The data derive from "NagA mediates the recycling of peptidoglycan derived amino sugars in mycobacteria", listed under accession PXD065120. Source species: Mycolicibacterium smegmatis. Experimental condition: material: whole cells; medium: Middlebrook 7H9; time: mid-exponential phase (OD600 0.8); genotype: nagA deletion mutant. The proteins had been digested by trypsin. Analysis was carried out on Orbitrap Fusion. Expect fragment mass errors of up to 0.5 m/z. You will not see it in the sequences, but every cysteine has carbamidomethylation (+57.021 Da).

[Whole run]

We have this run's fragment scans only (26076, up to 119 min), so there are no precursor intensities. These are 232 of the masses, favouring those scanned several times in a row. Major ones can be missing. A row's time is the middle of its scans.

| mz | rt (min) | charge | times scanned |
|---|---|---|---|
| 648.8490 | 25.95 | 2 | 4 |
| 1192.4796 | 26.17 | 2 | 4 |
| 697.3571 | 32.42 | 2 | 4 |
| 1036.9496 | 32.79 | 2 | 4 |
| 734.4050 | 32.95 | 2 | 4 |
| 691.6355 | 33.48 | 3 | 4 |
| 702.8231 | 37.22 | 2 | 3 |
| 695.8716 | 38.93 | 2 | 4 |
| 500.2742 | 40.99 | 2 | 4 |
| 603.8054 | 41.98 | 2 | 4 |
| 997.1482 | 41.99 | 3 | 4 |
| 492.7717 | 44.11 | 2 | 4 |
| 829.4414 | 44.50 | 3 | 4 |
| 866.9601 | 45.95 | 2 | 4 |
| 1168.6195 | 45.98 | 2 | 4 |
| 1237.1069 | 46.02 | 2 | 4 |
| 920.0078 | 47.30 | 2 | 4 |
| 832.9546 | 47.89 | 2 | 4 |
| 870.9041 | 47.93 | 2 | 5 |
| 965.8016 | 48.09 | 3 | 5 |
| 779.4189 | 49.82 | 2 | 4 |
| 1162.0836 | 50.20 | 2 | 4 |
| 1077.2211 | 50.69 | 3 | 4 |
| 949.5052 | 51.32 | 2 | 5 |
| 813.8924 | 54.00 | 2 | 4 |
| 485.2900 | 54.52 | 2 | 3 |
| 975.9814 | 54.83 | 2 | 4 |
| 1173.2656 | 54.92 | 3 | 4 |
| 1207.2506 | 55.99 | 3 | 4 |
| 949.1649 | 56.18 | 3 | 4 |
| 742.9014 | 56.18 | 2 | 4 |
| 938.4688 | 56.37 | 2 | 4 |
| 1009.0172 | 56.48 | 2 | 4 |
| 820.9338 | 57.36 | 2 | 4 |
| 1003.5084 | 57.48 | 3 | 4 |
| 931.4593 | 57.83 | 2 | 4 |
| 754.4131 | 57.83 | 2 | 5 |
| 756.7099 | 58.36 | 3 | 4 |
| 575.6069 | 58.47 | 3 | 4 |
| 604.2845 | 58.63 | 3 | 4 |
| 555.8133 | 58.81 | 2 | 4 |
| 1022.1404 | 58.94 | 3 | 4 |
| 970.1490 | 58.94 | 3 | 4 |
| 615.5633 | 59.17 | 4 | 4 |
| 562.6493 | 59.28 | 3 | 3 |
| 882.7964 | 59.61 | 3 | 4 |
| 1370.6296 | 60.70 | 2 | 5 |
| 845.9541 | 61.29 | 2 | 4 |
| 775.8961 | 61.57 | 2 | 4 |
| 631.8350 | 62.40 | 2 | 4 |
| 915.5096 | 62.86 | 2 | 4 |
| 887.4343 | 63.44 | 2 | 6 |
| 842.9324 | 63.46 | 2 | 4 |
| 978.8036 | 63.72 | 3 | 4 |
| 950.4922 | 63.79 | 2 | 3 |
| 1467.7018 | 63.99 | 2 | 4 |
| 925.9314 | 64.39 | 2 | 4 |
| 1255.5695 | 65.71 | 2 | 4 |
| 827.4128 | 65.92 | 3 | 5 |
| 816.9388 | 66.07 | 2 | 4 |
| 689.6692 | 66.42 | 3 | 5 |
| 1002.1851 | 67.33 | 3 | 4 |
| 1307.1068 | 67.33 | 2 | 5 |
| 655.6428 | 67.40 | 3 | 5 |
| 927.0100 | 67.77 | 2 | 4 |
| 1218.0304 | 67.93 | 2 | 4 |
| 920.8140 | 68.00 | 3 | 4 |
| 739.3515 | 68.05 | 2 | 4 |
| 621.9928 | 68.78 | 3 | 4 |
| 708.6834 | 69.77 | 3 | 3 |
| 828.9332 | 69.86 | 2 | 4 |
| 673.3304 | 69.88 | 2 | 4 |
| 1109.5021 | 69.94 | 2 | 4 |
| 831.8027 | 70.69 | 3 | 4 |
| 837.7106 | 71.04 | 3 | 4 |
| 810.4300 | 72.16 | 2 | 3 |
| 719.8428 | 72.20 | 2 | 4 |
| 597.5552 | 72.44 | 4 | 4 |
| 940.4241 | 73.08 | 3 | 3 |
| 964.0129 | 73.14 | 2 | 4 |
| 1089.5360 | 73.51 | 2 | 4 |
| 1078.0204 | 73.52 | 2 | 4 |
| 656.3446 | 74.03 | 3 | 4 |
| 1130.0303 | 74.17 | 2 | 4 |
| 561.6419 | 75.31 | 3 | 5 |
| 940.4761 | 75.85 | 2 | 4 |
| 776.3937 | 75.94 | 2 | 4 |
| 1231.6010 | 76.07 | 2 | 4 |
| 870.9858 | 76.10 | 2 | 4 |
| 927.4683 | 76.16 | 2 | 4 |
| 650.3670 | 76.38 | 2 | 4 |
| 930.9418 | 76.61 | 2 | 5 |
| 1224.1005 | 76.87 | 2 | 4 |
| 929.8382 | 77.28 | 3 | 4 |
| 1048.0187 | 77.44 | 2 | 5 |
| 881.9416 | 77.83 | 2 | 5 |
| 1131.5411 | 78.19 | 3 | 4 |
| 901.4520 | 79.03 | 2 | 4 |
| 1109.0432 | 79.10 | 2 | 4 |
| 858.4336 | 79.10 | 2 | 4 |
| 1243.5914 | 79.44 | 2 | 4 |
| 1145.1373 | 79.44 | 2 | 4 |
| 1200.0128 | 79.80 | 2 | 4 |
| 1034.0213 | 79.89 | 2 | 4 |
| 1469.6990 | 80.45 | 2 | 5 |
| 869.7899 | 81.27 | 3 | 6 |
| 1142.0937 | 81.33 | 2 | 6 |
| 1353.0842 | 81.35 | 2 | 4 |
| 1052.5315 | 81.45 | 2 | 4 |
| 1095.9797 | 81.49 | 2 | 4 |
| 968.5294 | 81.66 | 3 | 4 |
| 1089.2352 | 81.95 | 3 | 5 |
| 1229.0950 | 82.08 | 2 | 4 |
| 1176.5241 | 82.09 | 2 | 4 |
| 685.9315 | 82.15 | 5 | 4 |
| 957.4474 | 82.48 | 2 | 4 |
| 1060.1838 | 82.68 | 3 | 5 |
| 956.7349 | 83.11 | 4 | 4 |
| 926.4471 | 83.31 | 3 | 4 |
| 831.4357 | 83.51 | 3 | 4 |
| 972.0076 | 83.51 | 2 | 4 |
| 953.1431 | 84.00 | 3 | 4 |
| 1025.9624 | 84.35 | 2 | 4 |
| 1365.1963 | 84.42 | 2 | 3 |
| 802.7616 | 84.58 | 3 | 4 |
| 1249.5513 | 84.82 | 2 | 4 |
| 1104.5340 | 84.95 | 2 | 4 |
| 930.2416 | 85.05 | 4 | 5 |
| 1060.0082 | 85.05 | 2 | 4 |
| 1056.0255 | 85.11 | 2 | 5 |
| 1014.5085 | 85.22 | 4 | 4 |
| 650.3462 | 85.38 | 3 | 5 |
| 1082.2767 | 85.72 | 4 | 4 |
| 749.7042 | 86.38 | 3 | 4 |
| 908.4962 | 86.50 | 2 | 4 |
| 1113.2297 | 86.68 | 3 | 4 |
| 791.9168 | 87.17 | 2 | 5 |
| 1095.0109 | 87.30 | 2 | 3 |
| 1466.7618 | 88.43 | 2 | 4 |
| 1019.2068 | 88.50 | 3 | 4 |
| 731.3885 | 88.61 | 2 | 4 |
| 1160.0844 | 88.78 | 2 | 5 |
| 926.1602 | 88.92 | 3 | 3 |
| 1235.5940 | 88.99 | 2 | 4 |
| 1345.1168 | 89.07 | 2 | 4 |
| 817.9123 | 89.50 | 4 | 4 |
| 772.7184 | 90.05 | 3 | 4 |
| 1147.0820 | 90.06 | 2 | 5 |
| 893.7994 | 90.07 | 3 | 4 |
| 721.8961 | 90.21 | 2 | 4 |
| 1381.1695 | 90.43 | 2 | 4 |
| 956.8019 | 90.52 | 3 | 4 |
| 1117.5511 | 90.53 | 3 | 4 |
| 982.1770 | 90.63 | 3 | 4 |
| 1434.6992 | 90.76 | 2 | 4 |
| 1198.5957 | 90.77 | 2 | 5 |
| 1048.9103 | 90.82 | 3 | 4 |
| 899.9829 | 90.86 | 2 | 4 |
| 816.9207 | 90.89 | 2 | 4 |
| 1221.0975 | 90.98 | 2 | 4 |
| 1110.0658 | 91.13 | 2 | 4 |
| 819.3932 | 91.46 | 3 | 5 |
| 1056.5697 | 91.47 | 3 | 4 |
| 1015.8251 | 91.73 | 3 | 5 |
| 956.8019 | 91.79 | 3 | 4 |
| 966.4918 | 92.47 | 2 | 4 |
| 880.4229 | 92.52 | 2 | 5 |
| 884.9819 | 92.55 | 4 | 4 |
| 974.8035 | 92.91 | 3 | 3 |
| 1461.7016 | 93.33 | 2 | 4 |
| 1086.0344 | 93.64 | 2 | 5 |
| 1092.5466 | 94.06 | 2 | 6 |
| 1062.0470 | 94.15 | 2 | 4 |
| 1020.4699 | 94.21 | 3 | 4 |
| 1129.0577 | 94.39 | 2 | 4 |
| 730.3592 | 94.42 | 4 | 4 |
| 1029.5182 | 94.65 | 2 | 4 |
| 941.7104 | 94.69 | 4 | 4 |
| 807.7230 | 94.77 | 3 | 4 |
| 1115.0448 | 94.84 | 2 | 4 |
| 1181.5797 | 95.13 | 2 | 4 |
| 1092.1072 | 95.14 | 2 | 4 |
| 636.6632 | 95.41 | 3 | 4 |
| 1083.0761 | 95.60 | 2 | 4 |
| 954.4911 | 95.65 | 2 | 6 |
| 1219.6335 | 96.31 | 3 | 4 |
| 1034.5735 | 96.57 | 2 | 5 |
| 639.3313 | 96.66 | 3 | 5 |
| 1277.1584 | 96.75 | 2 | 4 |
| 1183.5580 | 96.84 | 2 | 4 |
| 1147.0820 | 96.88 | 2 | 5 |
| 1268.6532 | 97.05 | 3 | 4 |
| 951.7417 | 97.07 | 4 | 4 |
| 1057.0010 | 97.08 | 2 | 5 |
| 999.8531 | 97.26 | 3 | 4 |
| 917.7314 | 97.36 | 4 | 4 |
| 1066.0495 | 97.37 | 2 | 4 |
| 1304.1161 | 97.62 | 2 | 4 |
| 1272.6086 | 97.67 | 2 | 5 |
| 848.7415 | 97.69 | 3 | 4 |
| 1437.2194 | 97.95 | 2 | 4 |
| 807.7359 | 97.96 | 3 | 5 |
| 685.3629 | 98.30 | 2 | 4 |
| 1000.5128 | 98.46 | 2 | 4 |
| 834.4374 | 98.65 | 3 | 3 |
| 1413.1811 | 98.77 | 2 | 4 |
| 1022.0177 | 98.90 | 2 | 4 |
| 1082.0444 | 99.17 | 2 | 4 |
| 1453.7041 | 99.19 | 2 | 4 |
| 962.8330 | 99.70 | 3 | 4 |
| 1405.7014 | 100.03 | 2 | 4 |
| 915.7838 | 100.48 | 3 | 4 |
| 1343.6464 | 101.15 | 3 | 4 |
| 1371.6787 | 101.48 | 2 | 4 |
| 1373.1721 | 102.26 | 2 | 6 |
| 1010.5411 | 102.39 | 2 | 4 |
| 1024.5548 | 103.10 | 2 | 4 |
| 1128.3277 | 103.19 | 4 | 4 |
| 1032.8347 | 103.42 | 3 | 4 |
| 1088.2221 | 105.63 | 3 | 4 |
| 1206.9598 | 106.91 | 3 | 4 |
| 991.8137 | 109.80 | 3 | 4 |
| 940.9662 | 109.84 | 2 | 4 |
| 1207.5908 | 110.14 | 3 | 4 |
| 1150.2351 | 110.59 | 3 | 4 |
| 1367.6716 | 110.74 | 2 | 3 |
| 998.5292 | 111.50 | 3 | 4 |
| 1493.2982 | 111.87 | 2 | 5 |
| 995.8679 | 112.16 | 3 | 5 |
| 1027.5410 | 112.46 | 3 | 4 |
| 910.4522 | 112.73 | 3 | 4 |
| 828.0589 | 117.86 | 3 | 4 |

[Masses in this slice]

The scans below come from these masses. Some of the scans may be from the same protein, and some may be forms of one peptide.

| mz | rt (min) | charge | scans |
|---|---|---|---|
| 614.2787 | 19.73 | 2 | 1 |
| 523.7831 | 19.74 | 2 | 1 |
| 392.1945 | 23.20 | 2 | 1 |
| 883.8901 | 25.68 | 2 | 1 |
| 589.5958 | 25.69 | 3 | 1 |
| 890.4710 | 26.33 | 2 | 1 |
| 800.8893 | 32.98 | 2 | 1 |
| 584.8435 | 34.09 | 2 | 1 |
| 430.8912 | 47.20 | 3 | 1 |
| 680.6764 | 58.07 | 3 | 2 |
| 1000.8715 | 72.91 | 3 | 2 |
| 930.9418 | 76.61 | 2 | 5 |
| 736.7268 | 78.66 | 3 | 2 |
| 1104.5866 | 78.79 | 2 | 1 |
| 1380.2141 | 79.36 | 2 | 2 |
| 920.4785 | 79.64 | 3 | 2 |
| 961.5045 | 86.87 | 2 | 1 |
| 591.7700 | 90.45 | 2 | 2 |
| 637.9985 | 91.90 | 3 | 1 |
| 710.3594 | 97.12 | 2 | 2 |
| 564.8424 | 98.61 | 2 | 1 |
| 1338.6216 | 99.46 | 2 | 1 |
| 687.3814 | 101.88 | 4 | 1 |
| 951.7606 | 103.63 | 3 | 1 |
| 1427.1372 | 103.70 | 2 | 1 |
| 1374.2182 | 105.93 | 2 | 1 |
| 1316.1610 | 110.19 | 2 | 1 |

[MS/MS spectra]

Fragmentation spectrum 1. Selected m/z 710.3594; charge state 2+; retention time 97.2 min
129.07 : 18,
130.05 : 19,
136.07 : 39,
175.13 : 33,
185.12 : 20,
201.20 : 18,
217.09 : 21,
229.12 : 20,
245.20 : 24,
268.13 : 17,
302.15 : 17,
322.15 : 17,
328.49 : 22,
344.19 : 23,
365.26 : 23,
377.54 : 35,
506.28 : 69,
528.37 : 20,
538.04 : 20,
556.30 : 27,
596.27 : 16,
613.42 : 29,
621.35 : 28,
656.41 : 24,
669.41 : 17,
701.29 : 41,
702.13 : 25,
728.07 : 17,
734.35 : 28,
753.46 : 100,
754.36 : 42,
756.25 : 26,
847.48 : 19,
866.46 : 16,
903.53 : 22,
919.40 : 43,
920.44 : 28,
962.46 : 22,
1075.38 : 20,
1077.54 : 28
Annotated peaks:
y1 +R 175.13
y2 +F 322.15
y4 +SP 506.28
y5 +D 621.35
y6 +L 734.35
y7 +L 847.48
y8 +D 962.46
y9 +D 1077.54
y10++ +L 596.27
b5-NH3 556.30
b6-NH3 669.41
p-H2O++ 701.29
Interpretation: QTLDDLLDSPFR (prob. 0.99)
Source protein: DUF4007 domain-containing protein (MSMEG_1243, A0QRU6)

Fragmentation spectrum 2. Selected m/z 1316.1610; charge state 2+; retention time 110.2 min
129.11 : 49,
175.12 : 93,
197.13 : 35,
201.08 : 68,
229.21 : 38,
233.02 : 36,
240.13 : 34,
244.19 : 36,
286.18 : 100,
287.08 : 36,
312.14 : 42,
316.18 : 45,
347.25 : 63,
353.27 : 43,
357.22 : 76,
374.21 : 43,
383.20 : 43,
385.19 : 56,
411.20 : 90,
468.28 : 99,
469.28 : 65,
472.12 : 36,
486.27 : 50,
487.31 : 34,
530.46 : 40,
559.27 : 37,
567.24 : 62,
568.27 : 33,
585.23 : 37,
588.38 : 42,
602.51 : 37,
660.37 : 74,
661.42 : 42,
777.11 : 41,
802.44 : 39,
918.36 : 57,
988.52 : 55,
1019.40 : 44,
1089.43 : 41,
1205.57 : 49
Annotated peaks:
y1 +R 175.12
y3 +GD 347.25
y5 +VI 559.27
y6 +T 660.37
y10 988.52
b2 +DL 229.21
b3 +G 286.18
b4 +V 385.19
b5 +T 486.27
b6 +V 585.23
b9 +DFA 918.36
b5-H2O 468.28
a2 201.08
a4 357.22
y6 isotope 661.42
Interpretation: DLGVTVDFAPVVDVTDAAADTVIGDR (prob. 0.90)
Source protein: beta-N-acetylhexosaminidase (MSMEG_0361, A0QPD6)

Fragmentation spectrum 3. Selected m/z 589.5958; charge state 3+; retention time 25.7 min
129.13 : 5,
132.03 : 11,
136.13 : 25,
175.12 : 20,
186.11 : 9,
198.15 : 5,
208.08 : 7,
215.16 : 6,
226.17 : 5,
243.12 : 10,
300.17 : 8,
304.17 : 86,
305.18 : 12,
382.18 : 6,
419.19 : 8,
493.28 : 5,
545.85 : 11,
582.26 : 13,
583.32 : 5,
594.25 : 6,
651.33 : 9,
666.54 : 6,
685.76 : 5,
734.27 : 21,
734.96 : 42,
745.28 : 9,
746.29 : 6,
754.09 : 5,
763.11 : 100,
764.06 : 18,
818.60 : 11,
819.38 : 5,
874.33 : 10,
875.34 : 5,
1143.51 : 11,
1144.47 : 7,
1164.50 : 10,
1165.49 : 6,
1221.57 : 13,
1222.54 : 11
Annotated peaks:
y1 +R 175.12
y2 +E 304.17
y3 +D 419.19
y4 +Y 582.26
y5 +Y 745.28
y6 +E 874.33
y9 +PGD 1143.51
y11++ +AR 685.76
y12++ +P 734.27
y13++ +G 763.11
b3 +GGQ 243.12
b4 +G 300.17
b3-NH3 226.17
a3 215.16
Y immonium 136.13
y4 isotope 583.32
y6 isotope 875.34
y9 isotope 1144.47
Interpretation: GGQGPARPGDEYYDER (prob. 0.99)
Source protein: FHA domain protein (MSMEG_0035, A0QNG7)

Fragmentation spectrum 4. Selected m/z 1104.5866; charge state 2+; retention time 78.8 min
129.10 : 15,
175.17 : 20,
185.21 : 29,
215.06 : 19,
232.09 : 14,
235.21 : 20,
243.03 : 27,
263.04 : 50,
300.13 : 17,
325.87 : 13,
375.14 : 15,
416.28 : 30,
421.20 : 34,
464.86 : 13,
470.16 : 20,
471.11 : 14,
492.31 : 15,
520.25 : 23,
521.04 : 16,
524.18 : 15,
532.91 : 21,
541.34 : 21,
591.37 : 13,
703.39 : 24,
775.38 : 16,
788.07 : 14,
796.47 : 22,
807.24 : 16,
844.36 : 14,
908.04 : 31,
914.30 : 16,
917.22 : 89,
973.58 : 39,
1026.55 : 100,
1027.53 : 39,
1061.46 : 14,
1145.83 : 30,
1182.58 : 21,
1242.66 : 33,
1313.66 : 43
Annotated peaks:
y1 +R 175.17
y2 +G 232.09
y4 +PS 416.28
y7 +SSL 703.39
y10 +PLL 1026.55
y12 +TD 1242.66
y13 +A 1313.66
y15++ +HV 775.38
y18++ +PGE 917.22
y19++ +L 973.58
b2 +VY 263.04
b7 796.47
b11 1182.58
y2-NH3 215.06
y18-H2O++ 908.04
a2 235.21
y10 isotope 1027.53
Interpretation: VYLPGEHVATDPLLSSLPSGR (prob. 0.99)
Source protein: Protocatechuate 3,4-dioxygenase, alpha subunit (pcaG, A0QVK1)

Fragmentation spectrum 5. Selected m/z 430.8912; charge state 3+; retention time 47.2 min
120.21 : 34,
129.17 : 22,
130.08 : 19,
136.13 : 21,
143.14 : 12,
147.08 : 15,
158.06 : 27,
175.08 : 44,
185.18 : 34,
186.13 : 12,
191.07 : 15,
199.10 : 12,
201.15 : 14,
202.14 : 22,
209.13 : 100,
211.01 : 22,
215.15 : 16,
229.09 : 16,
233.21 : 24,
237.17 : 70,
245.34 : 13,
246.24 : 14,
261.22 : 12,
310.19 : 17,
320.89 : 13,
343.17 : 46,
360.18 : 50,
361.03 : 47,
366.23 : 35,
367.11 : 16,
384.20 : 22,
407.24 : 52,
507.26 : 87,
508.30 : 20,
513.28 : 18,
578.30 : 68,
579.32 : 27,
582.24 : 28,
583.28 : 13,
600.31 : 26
Annotated peaks:
y1 +R 175.08
y2 +A 246.24
y3 +N 360.18
y4 +F 507.26
y5 +A 578.30
b2 +HV 237.17
b3 +F 384.20
b4 +E 513.28
b5 +S 600.31
y1-NH3 158.06
y2-NH3 229.09
b3-H2O 366.23
b5-H2O 582.24
a2 209.13
F immonium 120.21
y4 isotope 508.30
y5 isotope 579.32
b5-H2O isotope 583.28
Interpretation: HVFESLAFNAR (prob. 0.99)
Source protein: Imidazoleglycerol-phosphate dehydratase (hisB, A0QX83)

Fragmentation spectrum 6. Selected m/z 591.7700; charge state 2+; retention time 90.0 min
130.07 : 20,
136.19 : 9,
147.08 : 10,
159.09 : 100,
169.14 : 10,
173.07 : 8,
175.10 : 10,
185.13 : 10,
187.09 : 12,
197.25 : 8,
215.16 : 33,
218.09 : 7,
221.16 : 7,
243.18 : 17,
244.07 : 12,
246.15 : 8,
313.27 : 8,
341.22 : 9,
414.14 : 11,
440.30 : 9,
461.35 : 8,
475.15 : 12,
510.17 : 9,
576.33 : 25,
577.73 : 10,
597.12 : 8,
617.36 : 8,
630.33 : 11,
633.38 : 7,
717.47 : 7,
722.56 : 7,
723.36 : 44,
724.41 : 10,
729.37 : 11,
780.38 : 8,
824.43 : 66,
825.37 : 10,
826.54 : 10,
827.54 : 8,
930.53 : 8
Annotated peaks:
y1 +R 175.10
y4 +GWG 475.15
y5 +T 576.33
y6 +F 723.36
y7 +T 824.43
b2 +DG 173.07
y2-NH3 215.16
b3-H2O 341.22
W immonium 159.09
y6 isotope 724.41
y7 isotope 825.37
Interpretation: DGWTFTGWGR (prob. 0.99)
Source protein: Protocatechuate 3,4-dioxygenase, alpha subunit (pcaG, A0QVK1)

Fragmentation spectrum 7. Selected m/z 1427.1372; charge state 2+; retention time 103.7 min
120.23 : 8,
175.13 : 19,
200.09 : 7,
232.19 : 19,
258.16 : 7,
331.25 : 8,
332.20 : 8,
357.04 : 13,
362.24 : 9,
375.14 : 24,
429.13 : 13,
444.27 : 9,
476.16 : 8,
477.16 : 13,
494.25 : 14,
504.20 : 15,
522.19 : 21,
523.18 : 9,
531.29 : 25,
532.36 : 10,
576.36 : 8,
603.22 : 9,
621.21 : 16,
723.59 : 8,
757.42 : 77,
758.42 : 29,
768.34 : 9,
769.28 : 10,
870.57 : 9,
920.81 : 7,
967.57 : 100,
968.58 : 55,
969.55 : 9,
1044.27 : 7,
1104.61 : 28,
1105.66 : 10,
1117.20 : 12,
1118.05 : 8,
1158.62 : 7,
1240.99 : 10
Annotated peaks:
y1 +R 175.13
y2 +G 232.19
y3 +V 331.25
y4 +L 444.27
y5 +S 531.29
y7 +PE 757.42
y8 +L 870.57
y9 +P 967.57
y10 +H 1104.61
y16++ 920.81
y19++ +FMD 1117.20
b4 375.14
b5 +F 522.19
b6 +V 621.21
b7 +F 768.34
b4-H2O 357.04
b5-H2O 504.20
b6-H2O 603.22
a5 494.25
F immonium 120.23
b5 isotope 523.18
y5 isotope 532.36
y7 isotope 758.42
y9 isotope 968.58
y10 isotope 1105.66
Interpretation: DGSDFVFMDSEDFEQHPLPESLVGR (prob. 0.99)
Source protein: Elongation factor P (efp, A0QWR4)

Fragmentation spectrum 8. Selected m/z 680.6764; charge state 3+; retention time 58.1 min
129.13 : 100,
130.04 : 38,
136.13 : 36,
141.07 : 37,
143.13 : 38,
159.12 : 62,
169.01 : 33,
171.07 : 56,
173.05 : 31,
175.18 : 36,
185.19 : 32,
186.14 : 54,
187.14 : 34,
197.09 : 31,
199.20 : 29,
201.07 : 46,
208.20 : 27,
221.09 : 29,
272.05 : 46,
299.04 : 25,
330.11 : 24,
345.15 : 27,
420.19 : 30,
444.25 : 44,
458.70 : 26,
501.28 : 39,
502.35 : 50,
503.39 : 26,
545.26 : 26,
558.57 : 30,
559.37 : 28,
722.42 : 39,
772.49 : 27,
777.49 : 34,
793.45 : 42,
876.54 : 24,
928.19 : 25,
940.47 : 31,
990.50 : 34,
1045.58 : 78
Annotated peaks:
y1 +R 175.18
y3 +VA 345.15
y4 +V 444.25
y5 +D 559.37
y6 +Y 722.42
y7 +A 793.45
y17++ 928.19
b2 +AN 186.14
b4++ +PN 199.20
Y immonium 136.13
Interpretation: ANPNAHIEIGTEAYDVVAR (prob. 0.90)
Source protein: Hemerythrin HHE cation binding domain protein (MSMEI_2929, I7FKZ9)

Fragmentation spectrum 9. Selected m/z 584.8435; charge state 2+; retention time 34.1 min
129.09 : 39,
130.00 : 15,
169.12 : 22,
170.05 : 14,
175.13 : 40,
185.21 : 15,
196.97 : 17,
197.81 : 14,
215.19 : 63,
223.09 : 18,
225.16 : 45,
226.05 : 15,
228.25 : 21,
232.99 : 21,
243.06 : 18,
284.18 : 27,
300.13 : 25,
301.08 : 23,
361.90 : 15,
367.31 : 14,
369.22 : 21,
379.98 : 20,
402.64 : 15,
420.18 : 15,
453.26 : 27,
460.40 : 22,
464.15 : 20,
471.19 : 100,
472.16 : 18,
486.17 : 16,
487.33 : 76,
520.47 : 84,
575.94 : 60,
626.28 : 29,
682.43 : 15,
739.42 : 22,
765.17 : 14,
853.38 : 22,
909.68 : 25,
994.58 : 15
Annotated peaks:
y1 +R 175.13
y5 487.33
y10++ 520.47
b2 +EL 243.06
b3 +G 300.13
b6 +LIR 682.43
b10 994.58
y6-NH3 626.28
y7-NH3 739.42
b2-H2O 225.16
a2 215.19
p-H2O++ 575.94
Interpretation: ELGLIRPSAGR (prob. 0.99)
Source protein: DUF4007 domain-containing protein (MSMEG_1243, A0QRU6)

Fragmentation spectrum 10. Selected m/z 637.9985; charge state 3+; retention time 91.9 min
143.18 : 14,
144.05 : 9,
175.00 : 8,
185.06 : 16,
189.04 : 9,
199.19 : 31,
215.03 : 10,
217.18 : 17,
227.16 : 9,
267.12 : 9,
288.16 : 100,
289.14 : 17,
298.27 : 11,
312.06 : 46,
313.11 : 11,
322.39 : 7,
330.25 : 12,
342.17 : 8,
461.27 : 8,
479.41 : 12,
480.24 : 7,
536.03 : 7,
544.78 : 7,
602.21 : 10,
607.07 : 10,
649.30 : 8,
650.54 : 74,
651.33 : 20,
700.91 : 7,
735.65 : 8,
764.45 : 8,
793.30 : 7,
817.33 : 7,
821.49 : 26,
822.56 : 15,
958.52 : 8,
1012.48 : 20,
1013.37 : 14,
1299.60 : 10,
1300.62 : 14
Annotated peaks:
y1 +R 175.00
y2 +I 288.16
y5 +TFD 651.33
y6 +L 764.45
y7 +G 821.49
y8 +H 958.52
y10++ +DE 602.21
y11 +P 1299.60
y11++ 650.54
y13++ +AV 735.65
b2 +DT 217.18
b3 +L 330.25
y9-NH3++ 536.03
b2-H2O 199.19
b3-H2O 312.06
a2 189.04
y7 isotope 822.56
Interpretation: DTLIAVPDEHGLTFDIR (prob. 0.99)
Source protein: Protocatechuate 3,4-dioxygenase, alpha subunit (pcaG, A0QVK1)

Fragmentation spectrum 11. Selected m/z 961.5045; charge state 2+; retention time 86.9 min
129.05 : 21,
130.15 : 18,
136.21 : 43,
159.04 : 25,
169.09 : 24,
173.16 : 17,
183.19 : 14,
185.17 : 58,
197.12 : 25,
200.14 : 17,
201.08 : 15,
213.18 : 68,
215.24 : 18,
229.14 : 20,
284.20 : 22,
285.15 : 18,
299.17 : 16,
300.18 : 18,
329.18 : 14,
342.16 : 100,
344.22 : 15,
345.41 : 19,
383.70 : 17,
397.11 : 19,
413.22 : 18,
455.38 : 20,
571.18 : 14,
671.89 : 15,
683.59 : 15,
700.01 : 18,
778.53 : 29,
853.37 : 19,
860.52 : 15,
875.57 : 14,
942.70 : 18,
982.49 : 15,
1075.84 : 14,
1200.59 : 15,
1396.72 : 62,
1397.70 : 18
Annotated peaks:
y7 853.37
y8 +E 982.49
y10 +FA 1200.59
y12 +PV 1396.72
b2 +IV 213.18
b3 +E 342.16
b4 +I 455.38
a2 185.17
Y immonium 136.21
y12 isotope 1397.70
Interpretation: IVEIAPVFAEYQANTTR (prob. 0.90)
Source protein: Hemerythrin HHE cation binding domain protein (MSMEI_2929, I7FKZ9)

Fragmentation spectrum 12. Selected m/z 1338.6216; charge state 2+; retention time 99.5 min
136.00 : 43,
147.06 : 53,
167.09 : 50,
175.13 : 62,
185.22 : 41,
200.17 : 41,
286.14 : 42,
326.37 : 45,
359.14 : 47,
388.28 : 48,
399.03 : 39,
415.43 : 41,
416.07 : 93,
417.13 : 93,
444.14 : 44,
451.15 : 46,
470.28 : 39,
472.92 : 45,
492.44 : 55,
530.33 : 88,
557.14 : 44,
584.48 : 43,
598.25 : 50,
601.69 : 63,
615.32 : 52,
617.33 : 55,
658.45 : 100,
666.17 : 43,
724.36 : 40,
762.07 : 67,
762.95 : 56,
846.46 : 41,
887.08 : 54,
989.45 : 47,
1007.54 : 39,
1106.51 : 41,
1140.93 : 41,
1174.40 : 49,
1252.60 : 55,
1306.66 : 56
Annotated peaks:
y1 +R 175.13
y4 +INQ 530.33
y6 +GA 658.45
y12 1306.66
b12 1007.54
b13 +V 1106.51
b8-H2O 615.32
b12-H2O 989.45
Y immonium 136.00
Interpretation: SGGYGGPGFGGLVYTDDLSSMGAINQR (prob. 0.90)
Source protein: beta-N-acetylhexosaminidase (MSMEG_0361, A0QPD6)

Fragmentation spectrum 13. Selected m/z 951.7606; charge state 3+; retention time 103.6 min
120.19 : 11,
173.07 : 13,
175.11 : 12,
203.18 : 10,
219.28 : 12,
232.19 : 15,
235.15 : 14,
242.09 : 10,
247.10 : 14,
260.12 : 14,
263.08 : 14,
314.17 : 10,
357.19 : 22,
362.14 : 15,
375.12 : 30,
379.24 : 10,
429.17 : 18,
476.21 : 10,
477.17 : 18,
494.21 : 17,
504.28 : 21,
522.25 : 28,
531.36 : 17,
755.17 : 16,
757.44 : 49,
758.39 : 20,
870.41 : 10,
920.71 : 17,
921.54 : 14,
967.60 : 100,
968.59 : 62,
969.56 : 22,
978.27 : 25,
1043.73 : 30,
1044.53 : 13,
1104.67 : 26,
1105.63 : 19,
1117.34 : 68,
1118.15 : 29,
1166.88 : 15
Same neutral mass as scan 7, in a different charge state and at about the same time. The peaks in common include that scan's y2, y5, y7, y8, y9, y10, y16++ and y19++.
Annotated peaks:
y1 +R 175.11
y2 +G 232.19
y5 +SLV 531.36
y7 +PE 757.44
y7++ 379.24
y8 +L 870.41
y9 +P 967.60
y10 +H 1104.67
y13++ +FEQ 755.17
y16++ +SED 920.71
y17++ +D 978.27
y18++ +M 1043.73
y19++ +F 1117.34
y20++ +V 1166.88
b2 +DG 173.07
b3 +S 260.12
b4 +D 375.12
b5 +F 522.25
y3-NH3 314.17
b3-H2O 242.09
b4-H2O 357.19
a5 494.21
F immonium 120.19
y7 isotope 758.39
y9 isotope 968.59
y10 isotope 1105.63
Interpretation: DGSDFVFMDSEDFEQHPLPESLVGR (prob. 0.99)
Source protein: Elongation factor P (efp, A0QWR4)

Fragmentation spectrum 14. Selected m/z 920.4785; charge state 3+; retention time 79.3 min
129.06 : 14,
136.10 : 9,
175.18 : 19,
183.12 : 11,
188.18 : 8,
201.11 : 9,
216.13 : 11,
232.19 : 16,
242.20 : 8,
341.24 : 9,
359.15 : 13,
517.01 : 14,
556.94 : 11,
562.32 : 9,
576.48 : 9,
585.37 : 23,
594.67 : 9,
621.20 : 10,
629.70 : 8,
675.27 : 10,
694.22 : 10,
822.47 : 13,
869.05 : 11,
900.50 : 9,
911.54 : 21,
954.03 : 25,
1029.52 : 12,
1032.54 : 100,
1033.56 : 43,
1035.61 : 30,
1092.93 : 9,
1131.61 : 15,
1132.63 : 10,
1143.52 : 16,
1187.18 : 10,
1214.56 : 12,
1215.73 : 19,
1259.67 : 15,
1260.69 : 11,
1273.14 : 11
Annotated peaks:
y1 +R 175.18
y5 562.32
y6 +I 675.27
y7 +F 822.47
y9 +PL 1032.54
y9++ 517.01
y10 +V 1131.61
y11 +Q 1259.67
b10 900.50
b11 +E 1029.52
b13++ +TG 594.67
b14++ +A 629.70
b15++ +E 694.22
b13-H2O++ 585.37
y9 isotope 1033.56
y10 isotope 1132.63
y11 isotope 1260.69
Interpretation: SSAGTKPATVETGAEIQVPLFINTGDR (prob. 0.90)
Source protein: Elongation factor P (efp, A0QWR4)

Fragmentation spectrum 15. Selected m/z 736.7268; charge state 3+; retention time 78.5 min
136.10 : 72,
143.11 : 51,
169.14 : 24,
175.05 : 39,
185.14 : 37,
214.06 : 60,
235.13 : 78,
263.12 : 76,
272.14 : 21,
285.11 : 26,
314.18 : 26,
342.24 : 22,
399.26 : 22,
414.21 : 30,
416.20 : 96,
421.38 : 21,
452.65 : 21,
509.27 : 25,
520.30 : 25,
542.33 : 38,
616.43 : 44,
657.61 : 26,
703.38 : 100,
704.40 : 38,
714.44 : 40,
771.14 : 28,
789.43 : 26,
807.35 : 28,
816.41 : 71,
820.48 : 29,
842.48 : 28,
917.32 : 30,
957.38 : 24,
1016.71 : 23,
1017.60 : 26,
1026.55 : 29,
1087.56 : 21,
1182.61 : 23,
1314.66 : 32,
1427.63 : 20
Same neutral mass as scan 4, at another charge and at about the same time. Shared peaks include that scan's b2, b11, y1, y4, y7, y10 and y18++.
Annotated peaks:
y1 +R 175.05
y4 +PSG 416.20
y6 +SL 616.43
y7 +S 703.38
y8 +L 816.41
y10 +PL 1026.55
y13++ +ATD 657.61
y18++ 917.32
b2 +VY 263.12
b11 1182.61
b20++ 1017.60
y2-H2O 214.06
a2 235.13
Y immonium 136.10
y7 isotope 704.40
Interpretation: VYLPGEHVATDPLLSSLPSGR (prob. 0.90)
Source protein: Protocatechuate 3,4-dioxygenase, alpha subunit (pcaG, A0QVK1)

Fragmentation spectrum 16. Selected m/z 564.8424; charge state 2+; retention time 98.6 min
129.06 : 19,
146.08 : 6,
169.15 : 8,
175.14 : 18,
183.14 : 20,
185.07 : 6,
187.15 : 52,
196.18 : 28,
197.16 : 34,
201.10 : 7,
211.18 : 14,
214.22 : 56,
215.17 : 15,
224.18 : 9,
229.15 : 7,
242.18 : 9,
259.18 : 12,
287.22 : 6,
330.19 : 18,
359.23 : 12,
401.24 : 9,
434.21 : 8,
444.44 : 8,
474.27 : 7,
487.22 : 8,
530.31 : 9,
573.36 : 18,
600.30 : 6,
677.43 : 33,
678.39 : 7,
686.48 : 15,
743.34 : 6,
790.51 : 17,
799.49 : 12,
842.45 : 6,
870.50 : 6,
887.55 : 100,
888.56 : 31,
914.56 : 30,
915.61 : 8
Annotated peaks:
y1 +R 175.14
y3 +LI 401.24
y4 +E 530.31
y5 +F 677.43
y6 +L 790.51
y7 +P 887.55
y7++ 444.44
b2 +QI 242.18
y5-H2O++ 330.19
y7-NH3 870.50
b2-H2O 224.18
b4-H2O 434.21
a2 214.22
y5 isotope 678.39
y7 isotope 888.56
Interpretation: QIPLFELIR (prob. 0.99)
Source protein: Hemerythrin HHE cation binding domain protein (MSMEI_2929, I7FKZ9)

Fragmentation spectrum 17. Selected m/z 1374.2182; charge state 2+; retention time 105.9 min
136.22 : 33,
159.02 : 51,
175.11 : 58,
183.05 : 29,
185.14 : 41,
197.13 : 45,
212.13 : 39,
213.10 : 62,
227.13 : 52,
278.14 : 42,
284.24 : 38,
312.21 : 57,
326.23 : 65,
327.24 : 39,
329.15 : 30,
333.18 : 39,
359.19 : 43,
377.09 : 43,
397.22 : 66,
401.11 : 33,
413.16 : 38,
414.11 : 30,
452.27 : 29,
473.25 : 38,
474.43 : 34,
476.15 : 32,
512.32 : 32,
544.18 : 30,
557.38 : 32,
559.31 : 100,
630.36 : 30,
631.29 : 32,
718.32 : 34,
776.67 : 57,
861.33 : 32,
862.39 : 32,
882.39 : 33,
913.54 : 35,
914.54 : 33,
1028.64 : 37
Annotated peaks:
y2 +WK 333.18
y4 +PE 559.31
y5 +A 630.36
y8 +GLL 913.54
y9 +D 1028.64
y14++ 776.67
b2 +VL 213.10
b3 +V 312.21
a2 185.14
a3 284.24
Y immonium 136.22
W immonium 159.02
Interpretation: VLVYNPDIAPNPPDTIDGLLAPEWK (prob. 0.90)
Source protein: Ferric iron-binding periplasmic protein of ABC transporter (MSMEG_3636, A0QYF1)

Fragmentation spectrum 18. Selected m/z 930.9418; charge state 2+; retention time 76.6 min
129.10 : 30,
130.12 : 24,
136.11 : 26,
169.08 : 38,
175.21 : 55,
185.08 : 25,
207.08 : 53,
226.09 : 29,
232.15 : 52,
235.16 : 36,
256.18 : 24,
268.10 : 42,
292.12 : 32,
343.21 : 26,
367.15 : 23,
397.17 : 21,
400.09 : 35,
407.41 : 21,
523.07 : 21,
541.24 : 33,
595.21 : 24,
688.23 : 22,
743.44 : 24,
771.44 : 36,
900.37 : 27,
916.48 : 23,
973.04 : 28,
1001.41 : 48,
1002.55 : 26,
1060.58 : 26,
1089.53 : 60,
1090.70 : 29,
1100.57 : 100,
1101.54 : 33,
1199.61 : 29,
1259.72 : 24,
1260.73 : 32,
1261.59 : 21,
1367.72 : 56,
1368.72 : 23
Annotated peaks:
y1 +R 175.21
y7 771.44
y8 +E 900.37
y9 +T 1001.41
y10 +V 1100.57
y11 +V 1199.61
y13 +PA 1367.72
b2 +SF 235.16
b3 +G 292.12
b8-H2O 743.44
a2 207.08
Y immonium 136.11
y9 isotope 1002.55
y10 isotope 1101.54
y13 isotope 1368.72
Interpretation: SFGSDPAVVTEYAGAYAR (prob. 0.99)
Source protein: beta-N-acetylhexosaminidase (MSMEG_0361, A0QPD6)

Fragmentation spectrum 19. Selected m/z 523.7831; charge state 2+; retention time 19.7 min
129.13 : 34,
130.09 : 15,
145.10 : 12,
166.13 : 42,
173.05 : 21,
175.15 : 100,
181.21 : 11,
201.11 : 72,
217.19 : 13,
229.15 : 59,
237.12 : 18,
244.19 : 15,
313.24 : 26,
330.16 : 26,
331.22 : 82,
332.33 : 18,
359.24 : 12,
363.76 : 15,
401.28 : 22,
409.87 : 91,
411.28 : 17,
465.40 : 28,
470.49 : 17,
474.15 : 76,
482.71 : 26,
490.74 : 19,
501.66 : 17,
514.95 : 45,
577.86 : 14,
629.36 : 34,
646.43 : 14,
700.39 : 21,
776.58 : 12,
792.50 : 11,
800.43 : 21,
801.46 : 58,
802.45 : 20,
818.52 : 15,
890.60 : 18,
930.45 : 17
Annotated peaks:
y1 +R 175.15
y2 +R 331.22
y5 +TVD 646.43
y6++ +A 359.24
y7 +T 818.52
y7++ 409.87
y8++ +E 474.15
b2 +VE 229.15
b3 +T 330.16
b4 +A 401.28
y2-H2O 313.24
y5-NH3 629.36
y6-NH3 700.39
y7-H2O 800.43
y7-NH3 801.46
y8-NH3 930.45
y8-H2O++ 465.40
a2 201.11
p-H2O++ 514.95
y7-NH3 isotope 802.45
Interpretation: VETATVDRR (prob. 0.99)
Source protein: Elongation factor P (efp, A0QWR4)

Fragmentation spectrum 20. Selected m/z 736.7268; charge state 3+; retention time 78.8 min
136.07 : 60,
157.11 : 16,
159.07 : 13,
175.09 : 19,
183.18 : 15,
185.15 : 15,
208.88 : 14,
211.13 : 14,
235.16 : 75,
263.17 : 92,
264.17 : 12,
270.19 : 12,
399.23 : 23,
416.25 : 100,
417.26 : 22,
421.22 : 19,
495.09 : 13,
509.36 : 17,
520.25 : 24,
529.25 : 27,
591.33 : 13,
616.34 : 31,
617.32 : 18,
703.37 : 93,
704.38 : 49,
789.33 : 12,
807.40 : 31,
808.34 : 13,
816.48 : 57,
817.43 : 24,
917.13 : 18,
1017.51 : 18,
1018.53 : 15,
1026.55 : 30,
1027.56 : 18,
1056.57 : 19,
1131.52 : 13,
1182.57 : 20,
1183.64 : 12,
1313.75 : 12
The same precursor as scan 15 and at about the same time. Shared peaks include scan 15's b20++, y1, y4, y6, y7, y8, y10 and y18++.
Annotated peaks:
y1 +R 175.09
y4 +PSG 416.25
y4++ 208.88
y5 +L 529.25
y6 +S 616.34
y7 +S 703.37
y8 +L 816.48
y10 +PL 1026.55
y13 +ATD 1313.75
y18++ 917.13
b2 +VY 263.17
b11 1182.57
b20++ 1017.51
y1-H2O 157.11
a2 235.16
Y immonium 136.07
y4 isotope 417.26
y7 isotope 704.38
y8 isotope 817.43
y10 isotope 1027.56
b11 isotope 1183.64
Interpretation: VYLPGEHVATDPLLSSLPSGR (prob. 0.99)
Source protein: Protocatechuate 3,4-dioxygenase, alpha subunit (pcaG, A0QVK1)

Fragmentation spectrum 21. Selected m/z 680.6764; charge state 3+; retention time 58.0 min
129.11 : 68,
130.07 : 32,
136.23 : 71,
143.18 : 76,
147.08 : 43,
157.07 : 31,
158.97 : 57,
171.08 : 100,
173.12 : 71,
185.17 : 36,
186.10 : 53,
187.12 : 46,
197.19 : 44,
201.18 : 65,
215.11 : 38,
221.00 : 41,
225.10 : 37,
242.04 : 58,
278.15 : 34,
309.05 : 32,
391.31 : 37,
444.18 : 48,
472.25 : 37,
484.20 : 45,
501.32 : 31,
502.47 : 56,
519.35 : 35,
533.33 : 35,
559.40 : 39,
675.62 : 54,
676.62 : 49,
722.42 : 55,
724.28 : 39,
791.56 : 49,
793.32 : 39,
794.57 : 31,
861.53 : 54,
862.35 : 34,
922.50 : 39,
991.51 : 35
The same precursor as scan 8 and at about the same time. Shared peaks include scan 8's b2, y4, y5, y6 and y7.
Annotated peaks:
y4 444.18
y5 +D 559.40
y6 +Y 722.42
y7 +A 793.32
y8 +E 922.50
b2 +AN 186.10
Y immonium 136.23
Interpretation: ANPNAHIEIGTEAYDVVAR (prob. 0.90)
Source protein: Hemerythrin HHE cation binding domain protein (MSMEI_2929, I7FKZ9)

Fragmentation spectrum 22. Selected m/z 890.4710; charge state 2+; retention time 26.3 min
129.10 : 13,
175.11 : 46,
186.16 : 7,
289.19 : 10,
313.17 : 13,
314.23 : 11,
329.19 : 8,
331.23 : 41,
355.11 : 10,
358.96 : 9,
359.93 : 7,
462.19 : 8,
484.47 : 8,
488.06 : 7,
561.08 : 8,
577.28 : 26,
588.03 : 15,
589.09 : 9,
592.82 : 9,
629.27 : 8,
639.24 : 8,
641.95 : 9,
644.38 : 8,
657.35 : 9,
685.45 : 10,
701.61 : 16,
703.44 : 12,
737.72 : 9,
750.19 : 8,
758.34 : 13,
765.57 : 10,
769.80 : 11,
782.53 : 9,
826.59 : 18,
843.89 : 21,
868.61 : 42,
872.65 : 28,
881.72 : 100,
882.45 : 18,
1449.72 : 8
Annotated peaks:
y1 +R 175.11
y2 +R 331.23
y10++ 588.03
y13++ +AGV 701.61
y14++ +N 758.34
b14 1449.72
y2-H2O 313.17
y5-NH3 629.27
p-H2O++ 881.72
p-NH3++ 882.45
Interpretation: TYNAGVKVETATVDRR (prob. 0.90)
Source protein: Elongation factor P (efp, A0QWR4)

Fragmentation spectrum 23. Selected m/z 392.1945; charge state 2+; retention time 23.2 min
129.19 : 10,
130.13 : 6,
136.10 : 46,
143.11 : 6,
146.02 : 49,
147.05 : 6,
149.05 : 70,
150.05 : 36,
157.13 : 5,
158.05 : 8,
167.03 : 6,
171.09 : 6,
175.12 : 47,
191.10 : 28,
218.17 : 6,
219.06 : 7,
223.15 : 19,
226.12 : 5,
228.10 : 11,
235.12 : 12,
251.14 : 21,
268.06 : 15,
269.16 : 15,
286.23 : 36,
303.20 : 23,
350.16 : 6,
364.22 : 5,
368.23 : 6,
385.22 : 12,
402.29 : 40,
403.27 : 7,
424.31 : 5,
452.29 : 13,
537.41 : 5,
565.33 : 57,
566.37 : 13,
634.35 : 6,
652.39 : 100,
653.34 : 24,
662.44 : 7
Annotated peaks: none
Interpretation: not identified

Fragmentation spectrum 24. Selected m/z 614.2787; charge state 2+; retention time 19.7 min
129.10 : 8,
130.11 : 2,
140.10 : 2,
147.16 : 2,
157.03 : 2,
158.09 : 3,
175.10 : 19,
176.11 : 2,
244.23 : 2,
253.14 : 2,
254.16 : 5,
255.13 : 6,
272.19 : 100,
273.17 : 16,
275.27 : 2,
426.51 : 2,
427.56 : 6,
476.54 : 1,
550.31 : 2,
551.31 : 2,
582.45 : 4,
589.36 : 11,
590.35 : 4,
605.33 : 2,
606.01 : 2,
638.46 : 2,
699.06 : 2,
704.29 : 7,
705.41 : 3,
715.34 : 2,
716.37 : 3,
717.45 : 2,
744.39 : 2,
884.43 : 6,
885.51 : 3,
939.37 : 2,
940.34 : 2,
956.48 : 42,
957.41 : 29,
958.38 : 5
Annotated peaks:
y1 +R 175.10
y2 +P 272.19
b2 +HD 253.14
b6 744.39
b8 +PD 956.48
y1-NH3 158.09
y2-H2O 254.16
y2-NH3 255.13
a6 716.37
p-H2O++ 605.33
b8 isotope 957.41
Interpretation: HDDYGRPDPR (prob. 0.90)
Source protein: FHA domain protein (MSMEG_0035, A0QNG7)

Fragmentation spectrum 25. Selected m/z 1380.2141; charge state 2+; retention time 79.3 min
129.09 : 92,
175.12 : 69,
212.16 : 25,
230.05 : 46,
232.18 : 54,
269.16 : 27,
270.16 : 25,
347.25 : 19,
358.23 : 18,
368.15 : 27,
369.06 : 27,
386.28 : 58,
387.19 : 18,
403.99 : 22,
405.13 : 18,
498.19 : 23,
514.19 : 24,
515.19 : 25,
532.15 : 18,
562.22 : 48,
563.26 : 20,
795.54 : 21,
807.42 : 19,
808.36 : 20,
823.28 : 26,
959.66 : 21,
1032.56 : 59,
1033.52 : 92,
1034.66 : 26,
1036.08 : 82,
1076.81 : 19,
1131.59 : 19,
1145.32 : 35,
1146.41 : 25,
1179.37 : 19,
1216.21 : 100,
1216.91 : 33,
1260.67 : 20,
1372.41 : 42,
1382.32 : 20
The same neutral mass as scan 14, at another charge and at about the same time. Shared peaks include scan 14's y1, y5, y9 and y10.
Annotated peaks:
y1 +R 175.12
y3 +GD 347.25
y5 +NT 562.22
y9 1032.56
y10 +V 1131.59
b6 532.15
b5-H2O 386.28
b6-H2O 514.19
b6-NH3 515.19
b5-H2O isotope 387.19
y5 isotope 563.26
Interpretation: SSAGTKPATVETGAEIQVPLFINTGDR (prob. 0.90)
Source protein: Elongation factor P (efp, A0QWR4)

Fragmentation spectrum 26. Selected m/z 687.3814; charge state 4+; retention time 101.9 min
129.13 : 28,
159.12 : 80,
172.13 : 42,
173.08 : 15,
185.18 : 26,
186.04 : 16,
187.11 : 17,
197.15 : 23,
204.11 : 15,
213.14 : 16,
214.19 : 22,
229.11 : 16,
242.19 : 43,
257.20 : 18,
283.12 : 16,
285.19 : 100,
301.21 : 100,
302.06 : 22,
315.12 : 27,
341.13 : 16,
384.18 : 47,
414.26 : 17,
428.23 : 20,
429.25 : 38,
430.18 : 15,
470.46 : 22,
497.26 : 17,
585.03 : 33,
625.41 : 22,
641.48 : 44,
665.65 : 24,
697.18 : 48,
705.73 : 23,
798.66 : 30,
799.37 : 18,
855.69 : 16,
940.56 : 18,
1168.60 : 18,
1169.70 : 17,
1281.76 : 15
Annotated peaks:
y2 +GK 204.11
y3 +P 301.21
y4 +K 429.25
y8 940.56
y10 +VE 1168.60
y10++ 585.03
y11 +I 1281.76
y11++ 641.48
y12++ +Q 705.73
y13++ +W 798.66
b2 +NG 172.13
b3 +L 285.19
b4 +V 384.18
b5 +L 497.26
b6 +Q 625.41
y1-H2O 129.13
y2-NH3 187.11
y3-H2O 283.12
a3 257.20
W immonium 159.12
y4 isotope 430.18
Interpretation: NGLVLQIDGQLWQIVEFQHVKPGK (prob. 0.99)
Source protein: Elongation factor P (efp, A0QWR4)

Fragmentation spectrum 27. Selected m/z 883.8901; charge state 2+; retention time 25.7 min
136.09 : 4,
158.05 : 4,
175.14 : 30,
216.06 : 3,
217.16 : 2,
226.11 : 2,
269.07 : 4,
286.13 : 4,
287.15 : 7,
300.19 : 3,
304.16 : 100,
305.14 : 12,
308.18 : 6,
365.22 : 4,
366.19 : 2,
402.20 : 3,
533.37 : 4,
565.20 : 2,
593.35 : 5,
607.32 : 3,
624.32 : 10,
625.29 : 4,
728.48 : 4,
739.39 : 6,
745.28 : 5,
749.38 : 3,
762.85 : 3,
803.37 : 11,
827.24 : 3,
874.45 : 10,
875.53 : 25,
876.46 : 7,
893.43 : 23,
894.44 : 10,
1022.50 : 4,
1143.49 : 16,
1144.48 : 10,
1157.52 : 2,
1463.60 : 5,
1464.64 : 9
Same neutral mass as scan 3, at another charge and at about the same time. The peaks in common include scan 3's b4, y1, y2, y5, y6, y9 and y13++.
Annotated peaks:
y1 +R 175.14
y2 +E 304.16
y5 +YYD 745.28
y6 +E 874.45
y9 +PGD 1143.49
y13++ 762.85
b4 300.19
b7 +PAR 624.32
b10 +PGD 893.43
b11 +E 1022.50
b12++ +Y 593.35
b14 +YD 1463.60
y1-NH3 158.05
y2-H2O 286.13
y2-NH3 287.15
y3-NH3 402.20
y4-NH3 565.20
b3-NH3 226.11
b7-NH3 607.32
a12 1157.52
Y immonium 136.09
b7 isotope 625.29
b10 isotope 894.44
y9 isotope 1144.48
Interpretation: GGQGPARPGDEYYDER (prob. 0.99)
Source protein: FHA domain protein (MSMEG_0035, A0QNG7)

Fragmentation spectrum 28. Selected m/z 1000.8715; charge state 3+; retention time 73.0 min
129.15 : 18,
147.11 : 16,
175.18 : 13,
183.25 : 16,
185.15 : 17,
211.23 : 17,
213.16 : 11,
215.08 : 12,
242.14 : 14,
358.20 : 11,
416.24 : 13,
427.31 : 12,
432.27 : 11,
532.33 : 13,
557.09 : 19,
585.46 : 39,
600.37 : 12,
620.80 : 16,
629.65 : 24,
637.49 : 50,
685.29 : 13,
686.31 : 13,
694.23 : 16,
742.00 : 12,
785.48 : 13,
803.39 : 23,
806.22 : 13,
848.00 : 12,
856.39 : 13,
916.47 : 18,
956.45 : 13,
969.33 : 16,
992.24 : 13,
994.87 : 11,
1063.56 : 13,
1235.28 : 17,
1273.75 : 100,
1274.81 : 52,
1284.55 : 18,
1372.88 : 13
Relative to scan 14, this peptide measures about 241.18 Da heavier. Shared peaks include that scan's b15++. Shifted by that mass: that scan's y1 to 416.24 (y3 here), y5 to 803.39 (y7 here), y6 to 916.47 (y8 here), y7 to 1063.56 (y9 here), y9 to 1273.75 (y11 here).
Annotated peaks:
y1 +K 147.11
y3 +RL 416.24
y7 803.39
y8 +I 916.47
y9 +F 1063.56
y11 +PL 1273.75
y11++ 637.49
y12 +V 1372.88
y23++ 1235.28
b2 +SS 175.18
b6 532.33
b15++ 694.23
b20++ 969.33
y1-H2O 129.15
y2-H2O 242.14
y7-H2O 785.48
b13-H2O++ 585.46
b14-H2O++ 620.80
b15-H2O++ 685.29
p-H2O+++ 994.87
y11 isotope 1274.81
Interpretation: SSAGTKPATVETGAEIQVPLFINTGDRLK (prob. 0.90)
Source protein: Elongation factor P (efp, A0QWR4)

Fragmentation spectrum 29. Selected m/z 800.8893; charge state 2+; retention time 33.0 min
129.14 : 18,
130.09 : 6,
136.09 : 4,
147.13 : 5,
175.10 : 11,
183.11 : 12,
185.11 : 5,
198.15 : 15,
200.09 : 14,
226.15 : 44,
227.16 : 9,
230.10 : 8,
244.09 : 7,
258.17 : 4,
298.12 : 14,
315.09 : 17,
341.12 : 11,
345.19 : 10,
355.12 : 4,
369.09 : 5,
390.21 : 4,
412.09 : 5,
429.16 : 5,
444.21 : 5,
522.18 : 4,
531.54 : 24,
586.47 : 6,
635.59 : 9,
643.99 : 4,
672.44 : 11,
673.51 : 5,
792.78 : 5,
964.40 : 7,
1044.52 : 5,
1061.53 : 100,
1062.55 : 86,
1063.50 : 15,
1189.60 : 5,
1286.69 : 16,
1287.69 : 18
Annotated peaks:
y1 +R 175.10
y3 +AV 345.19
y4 +V 444.21
y6 +NN 672.44
y8 +YE 964.40
y9 +P 1061.53
y9++ 531.54
y10 +Q 1189.60
y11 +P 1286.69
y11++ 643.99
b2 +AQ 200.09
b3 +D 315.09
b4 +P 412.09
y9-NH3 1044.52
y10-H2O++ 586.47
b2-NH3 183.11
b3-NH3 298.12
b5-H2O 522.18
Y immonium 136.09
y6 isotope 673.51
y9 isotope 1062.55
Interpretation: AQDPQPYENNVAVR (prob. 0.99)
Source protein: Ferric iron-binding periplasmic protein of ABC transporter (MSMEG_3636, A0QYF1)

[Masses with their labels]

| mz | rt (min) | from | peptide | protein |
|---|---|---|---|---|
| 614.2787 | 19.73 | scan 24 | HDDYGRPDPR | FHA domain protein (A0QNG7) |
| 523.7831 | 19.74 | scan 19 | VETATVDRR | efp |
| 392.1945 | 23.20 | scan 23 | not assigned | - |
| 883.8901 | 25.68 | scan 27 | GGQGPARPGDEYYDER | FHA domain protein (A0QNG7) |
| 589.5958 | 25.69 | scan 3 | GGQGPARPGDEYYDER | FHA domain protein (A0QNG7) |
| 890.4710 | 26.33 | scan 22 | TYNAGVKVETATVDRR | efp |
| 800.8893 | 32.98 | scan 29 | AQDPQPYENNVAVR | Ferric iron-binding periplasmic protein of ABC transporter (A0QYF1) |
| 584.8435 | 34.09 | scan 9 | ELGLIRPSAGR | DUF4007 domain-containing protein (A0QRU6) |
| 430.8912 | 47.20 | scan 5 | HVFESLAFNAR | hisB |
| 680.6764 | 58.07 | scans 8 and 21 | ANPNAHIEIGTEAYDVVAR | Hemerythrin HHE cation binding domain protein (I7FKZ9) |
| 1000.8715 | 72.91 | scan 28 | SSAGTKPATVETGAEIQVPLFINTGDRLK | efp |
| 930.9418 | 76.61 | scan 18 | SFGSDPAVVTEYAGAYAR | beta-N-acetylhexosaminidase (A0QPD6) |
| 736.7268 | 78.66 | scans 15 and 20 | VYLPGEHVATDPLLSSLPSGR | pcaG |
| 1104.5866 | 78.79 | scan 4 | VYLPGEHVATDPLLSSLPSGR | pcaG |
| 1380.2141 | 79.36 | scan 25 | SSAGTKPATVETGAEIQVPLFINTGDR | efp |
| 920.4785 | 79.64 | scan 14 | SSAGTKPATVETGAEIQVPLFINTGDR | efp |
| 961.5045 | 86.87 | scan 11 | IVEIAPVFAEYQANTTR | Hemerythrin HHE cation binding domain protein (I7FKZ9) |
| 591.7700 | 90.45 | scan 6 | DGWTFTGWGR | pcaG |
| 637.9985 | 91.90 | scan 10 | DTLIAVPDEHGLTFDIR | pcaG |
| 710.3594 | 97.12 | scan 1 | QTLDDLLDSPFR | DUF4007 domain-containing protein (A0QRU6) |
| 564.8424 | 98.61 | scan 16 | QIPLFELIR | Hemerythrin HHE cation binding domain protein (I7FKZ9) |
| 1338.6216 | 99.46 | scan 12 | SGGYGGPGFGGLVYTDDLSSMGAINQR | beta-N-acetylhexosaminidase (A0QPD6) |
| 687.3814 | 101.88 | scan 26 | NGLVLQIDGQLWQIVEFQHVKPGK | efp |
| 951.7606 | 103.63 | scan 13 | DGSDFVFMDSEDFEQHPLPESLVGR | efp |
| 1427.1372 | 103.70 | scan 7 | DGSDFVFMDSEDFEQHPLPESLVGR | efp |
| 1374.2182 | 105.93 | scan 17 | VLVYNPDIAPNPPDTIDGLLAPEWK | Ferric iron-binding periplasmic protein of ABC transporter (A0QYF1) |
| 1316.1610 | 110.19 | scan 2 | DLGVTVDFAPVVDVTDAAADTVIGDR | beta-N-acetylhexosaminidase (A0QPD6) |

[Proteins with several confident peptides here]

- Scans 1 and 9: 2 peptides of DUF4007 domain-containing protein (MSMEG_1243, A0QRU6). These scans cover residues 182-204 of its 357 residues.
- Scans 2, 12 and 18: 3 peptides of beta-N-acetylhexosaminidase (MSMEG_0361, A0QPD6). These scans cover residues 170-213 and 297-323 of its 387 residues.
- Scans 3, 24 and 27: 2 peptides of FHA domain protein (MSMEG_0035, A0QNG7). These scans cover residues 162-177 and 299-308 of its 487 residues.
- Scans 4, 6, 10, 15 and 20: 3 peptides of Protocatechuate 3,4-dioxygenase, alpha subunit (pcaG, A0QVK1). These scans cover residues 77-86, 130-150 and 152-168 of its 185 residues.
- Scans 7, 13, 14, 19, 22, 25, 26 and 28: 6 peptides of Elongation factor P (efp, A0QWR4). These scans cover residues 9-32, 53-68, 76-100 and 145-173 of its 187 residues.
- Scans 8, 11, 16 and 21: 3 peptides of Hemerythrin HHE cation binding domain protein (MSMEI_2929, I7FKZ9). These scans cover residues 93-111 and 125-150 of its 151 residues.
- Scans 17 and 29: 2 peptides of Ferric iron-binding periplasmic protein of ABC transporter (MSMEG_3636, A0QYF1). These scans cover residues 143-167 and 204-217 of its 349 residues.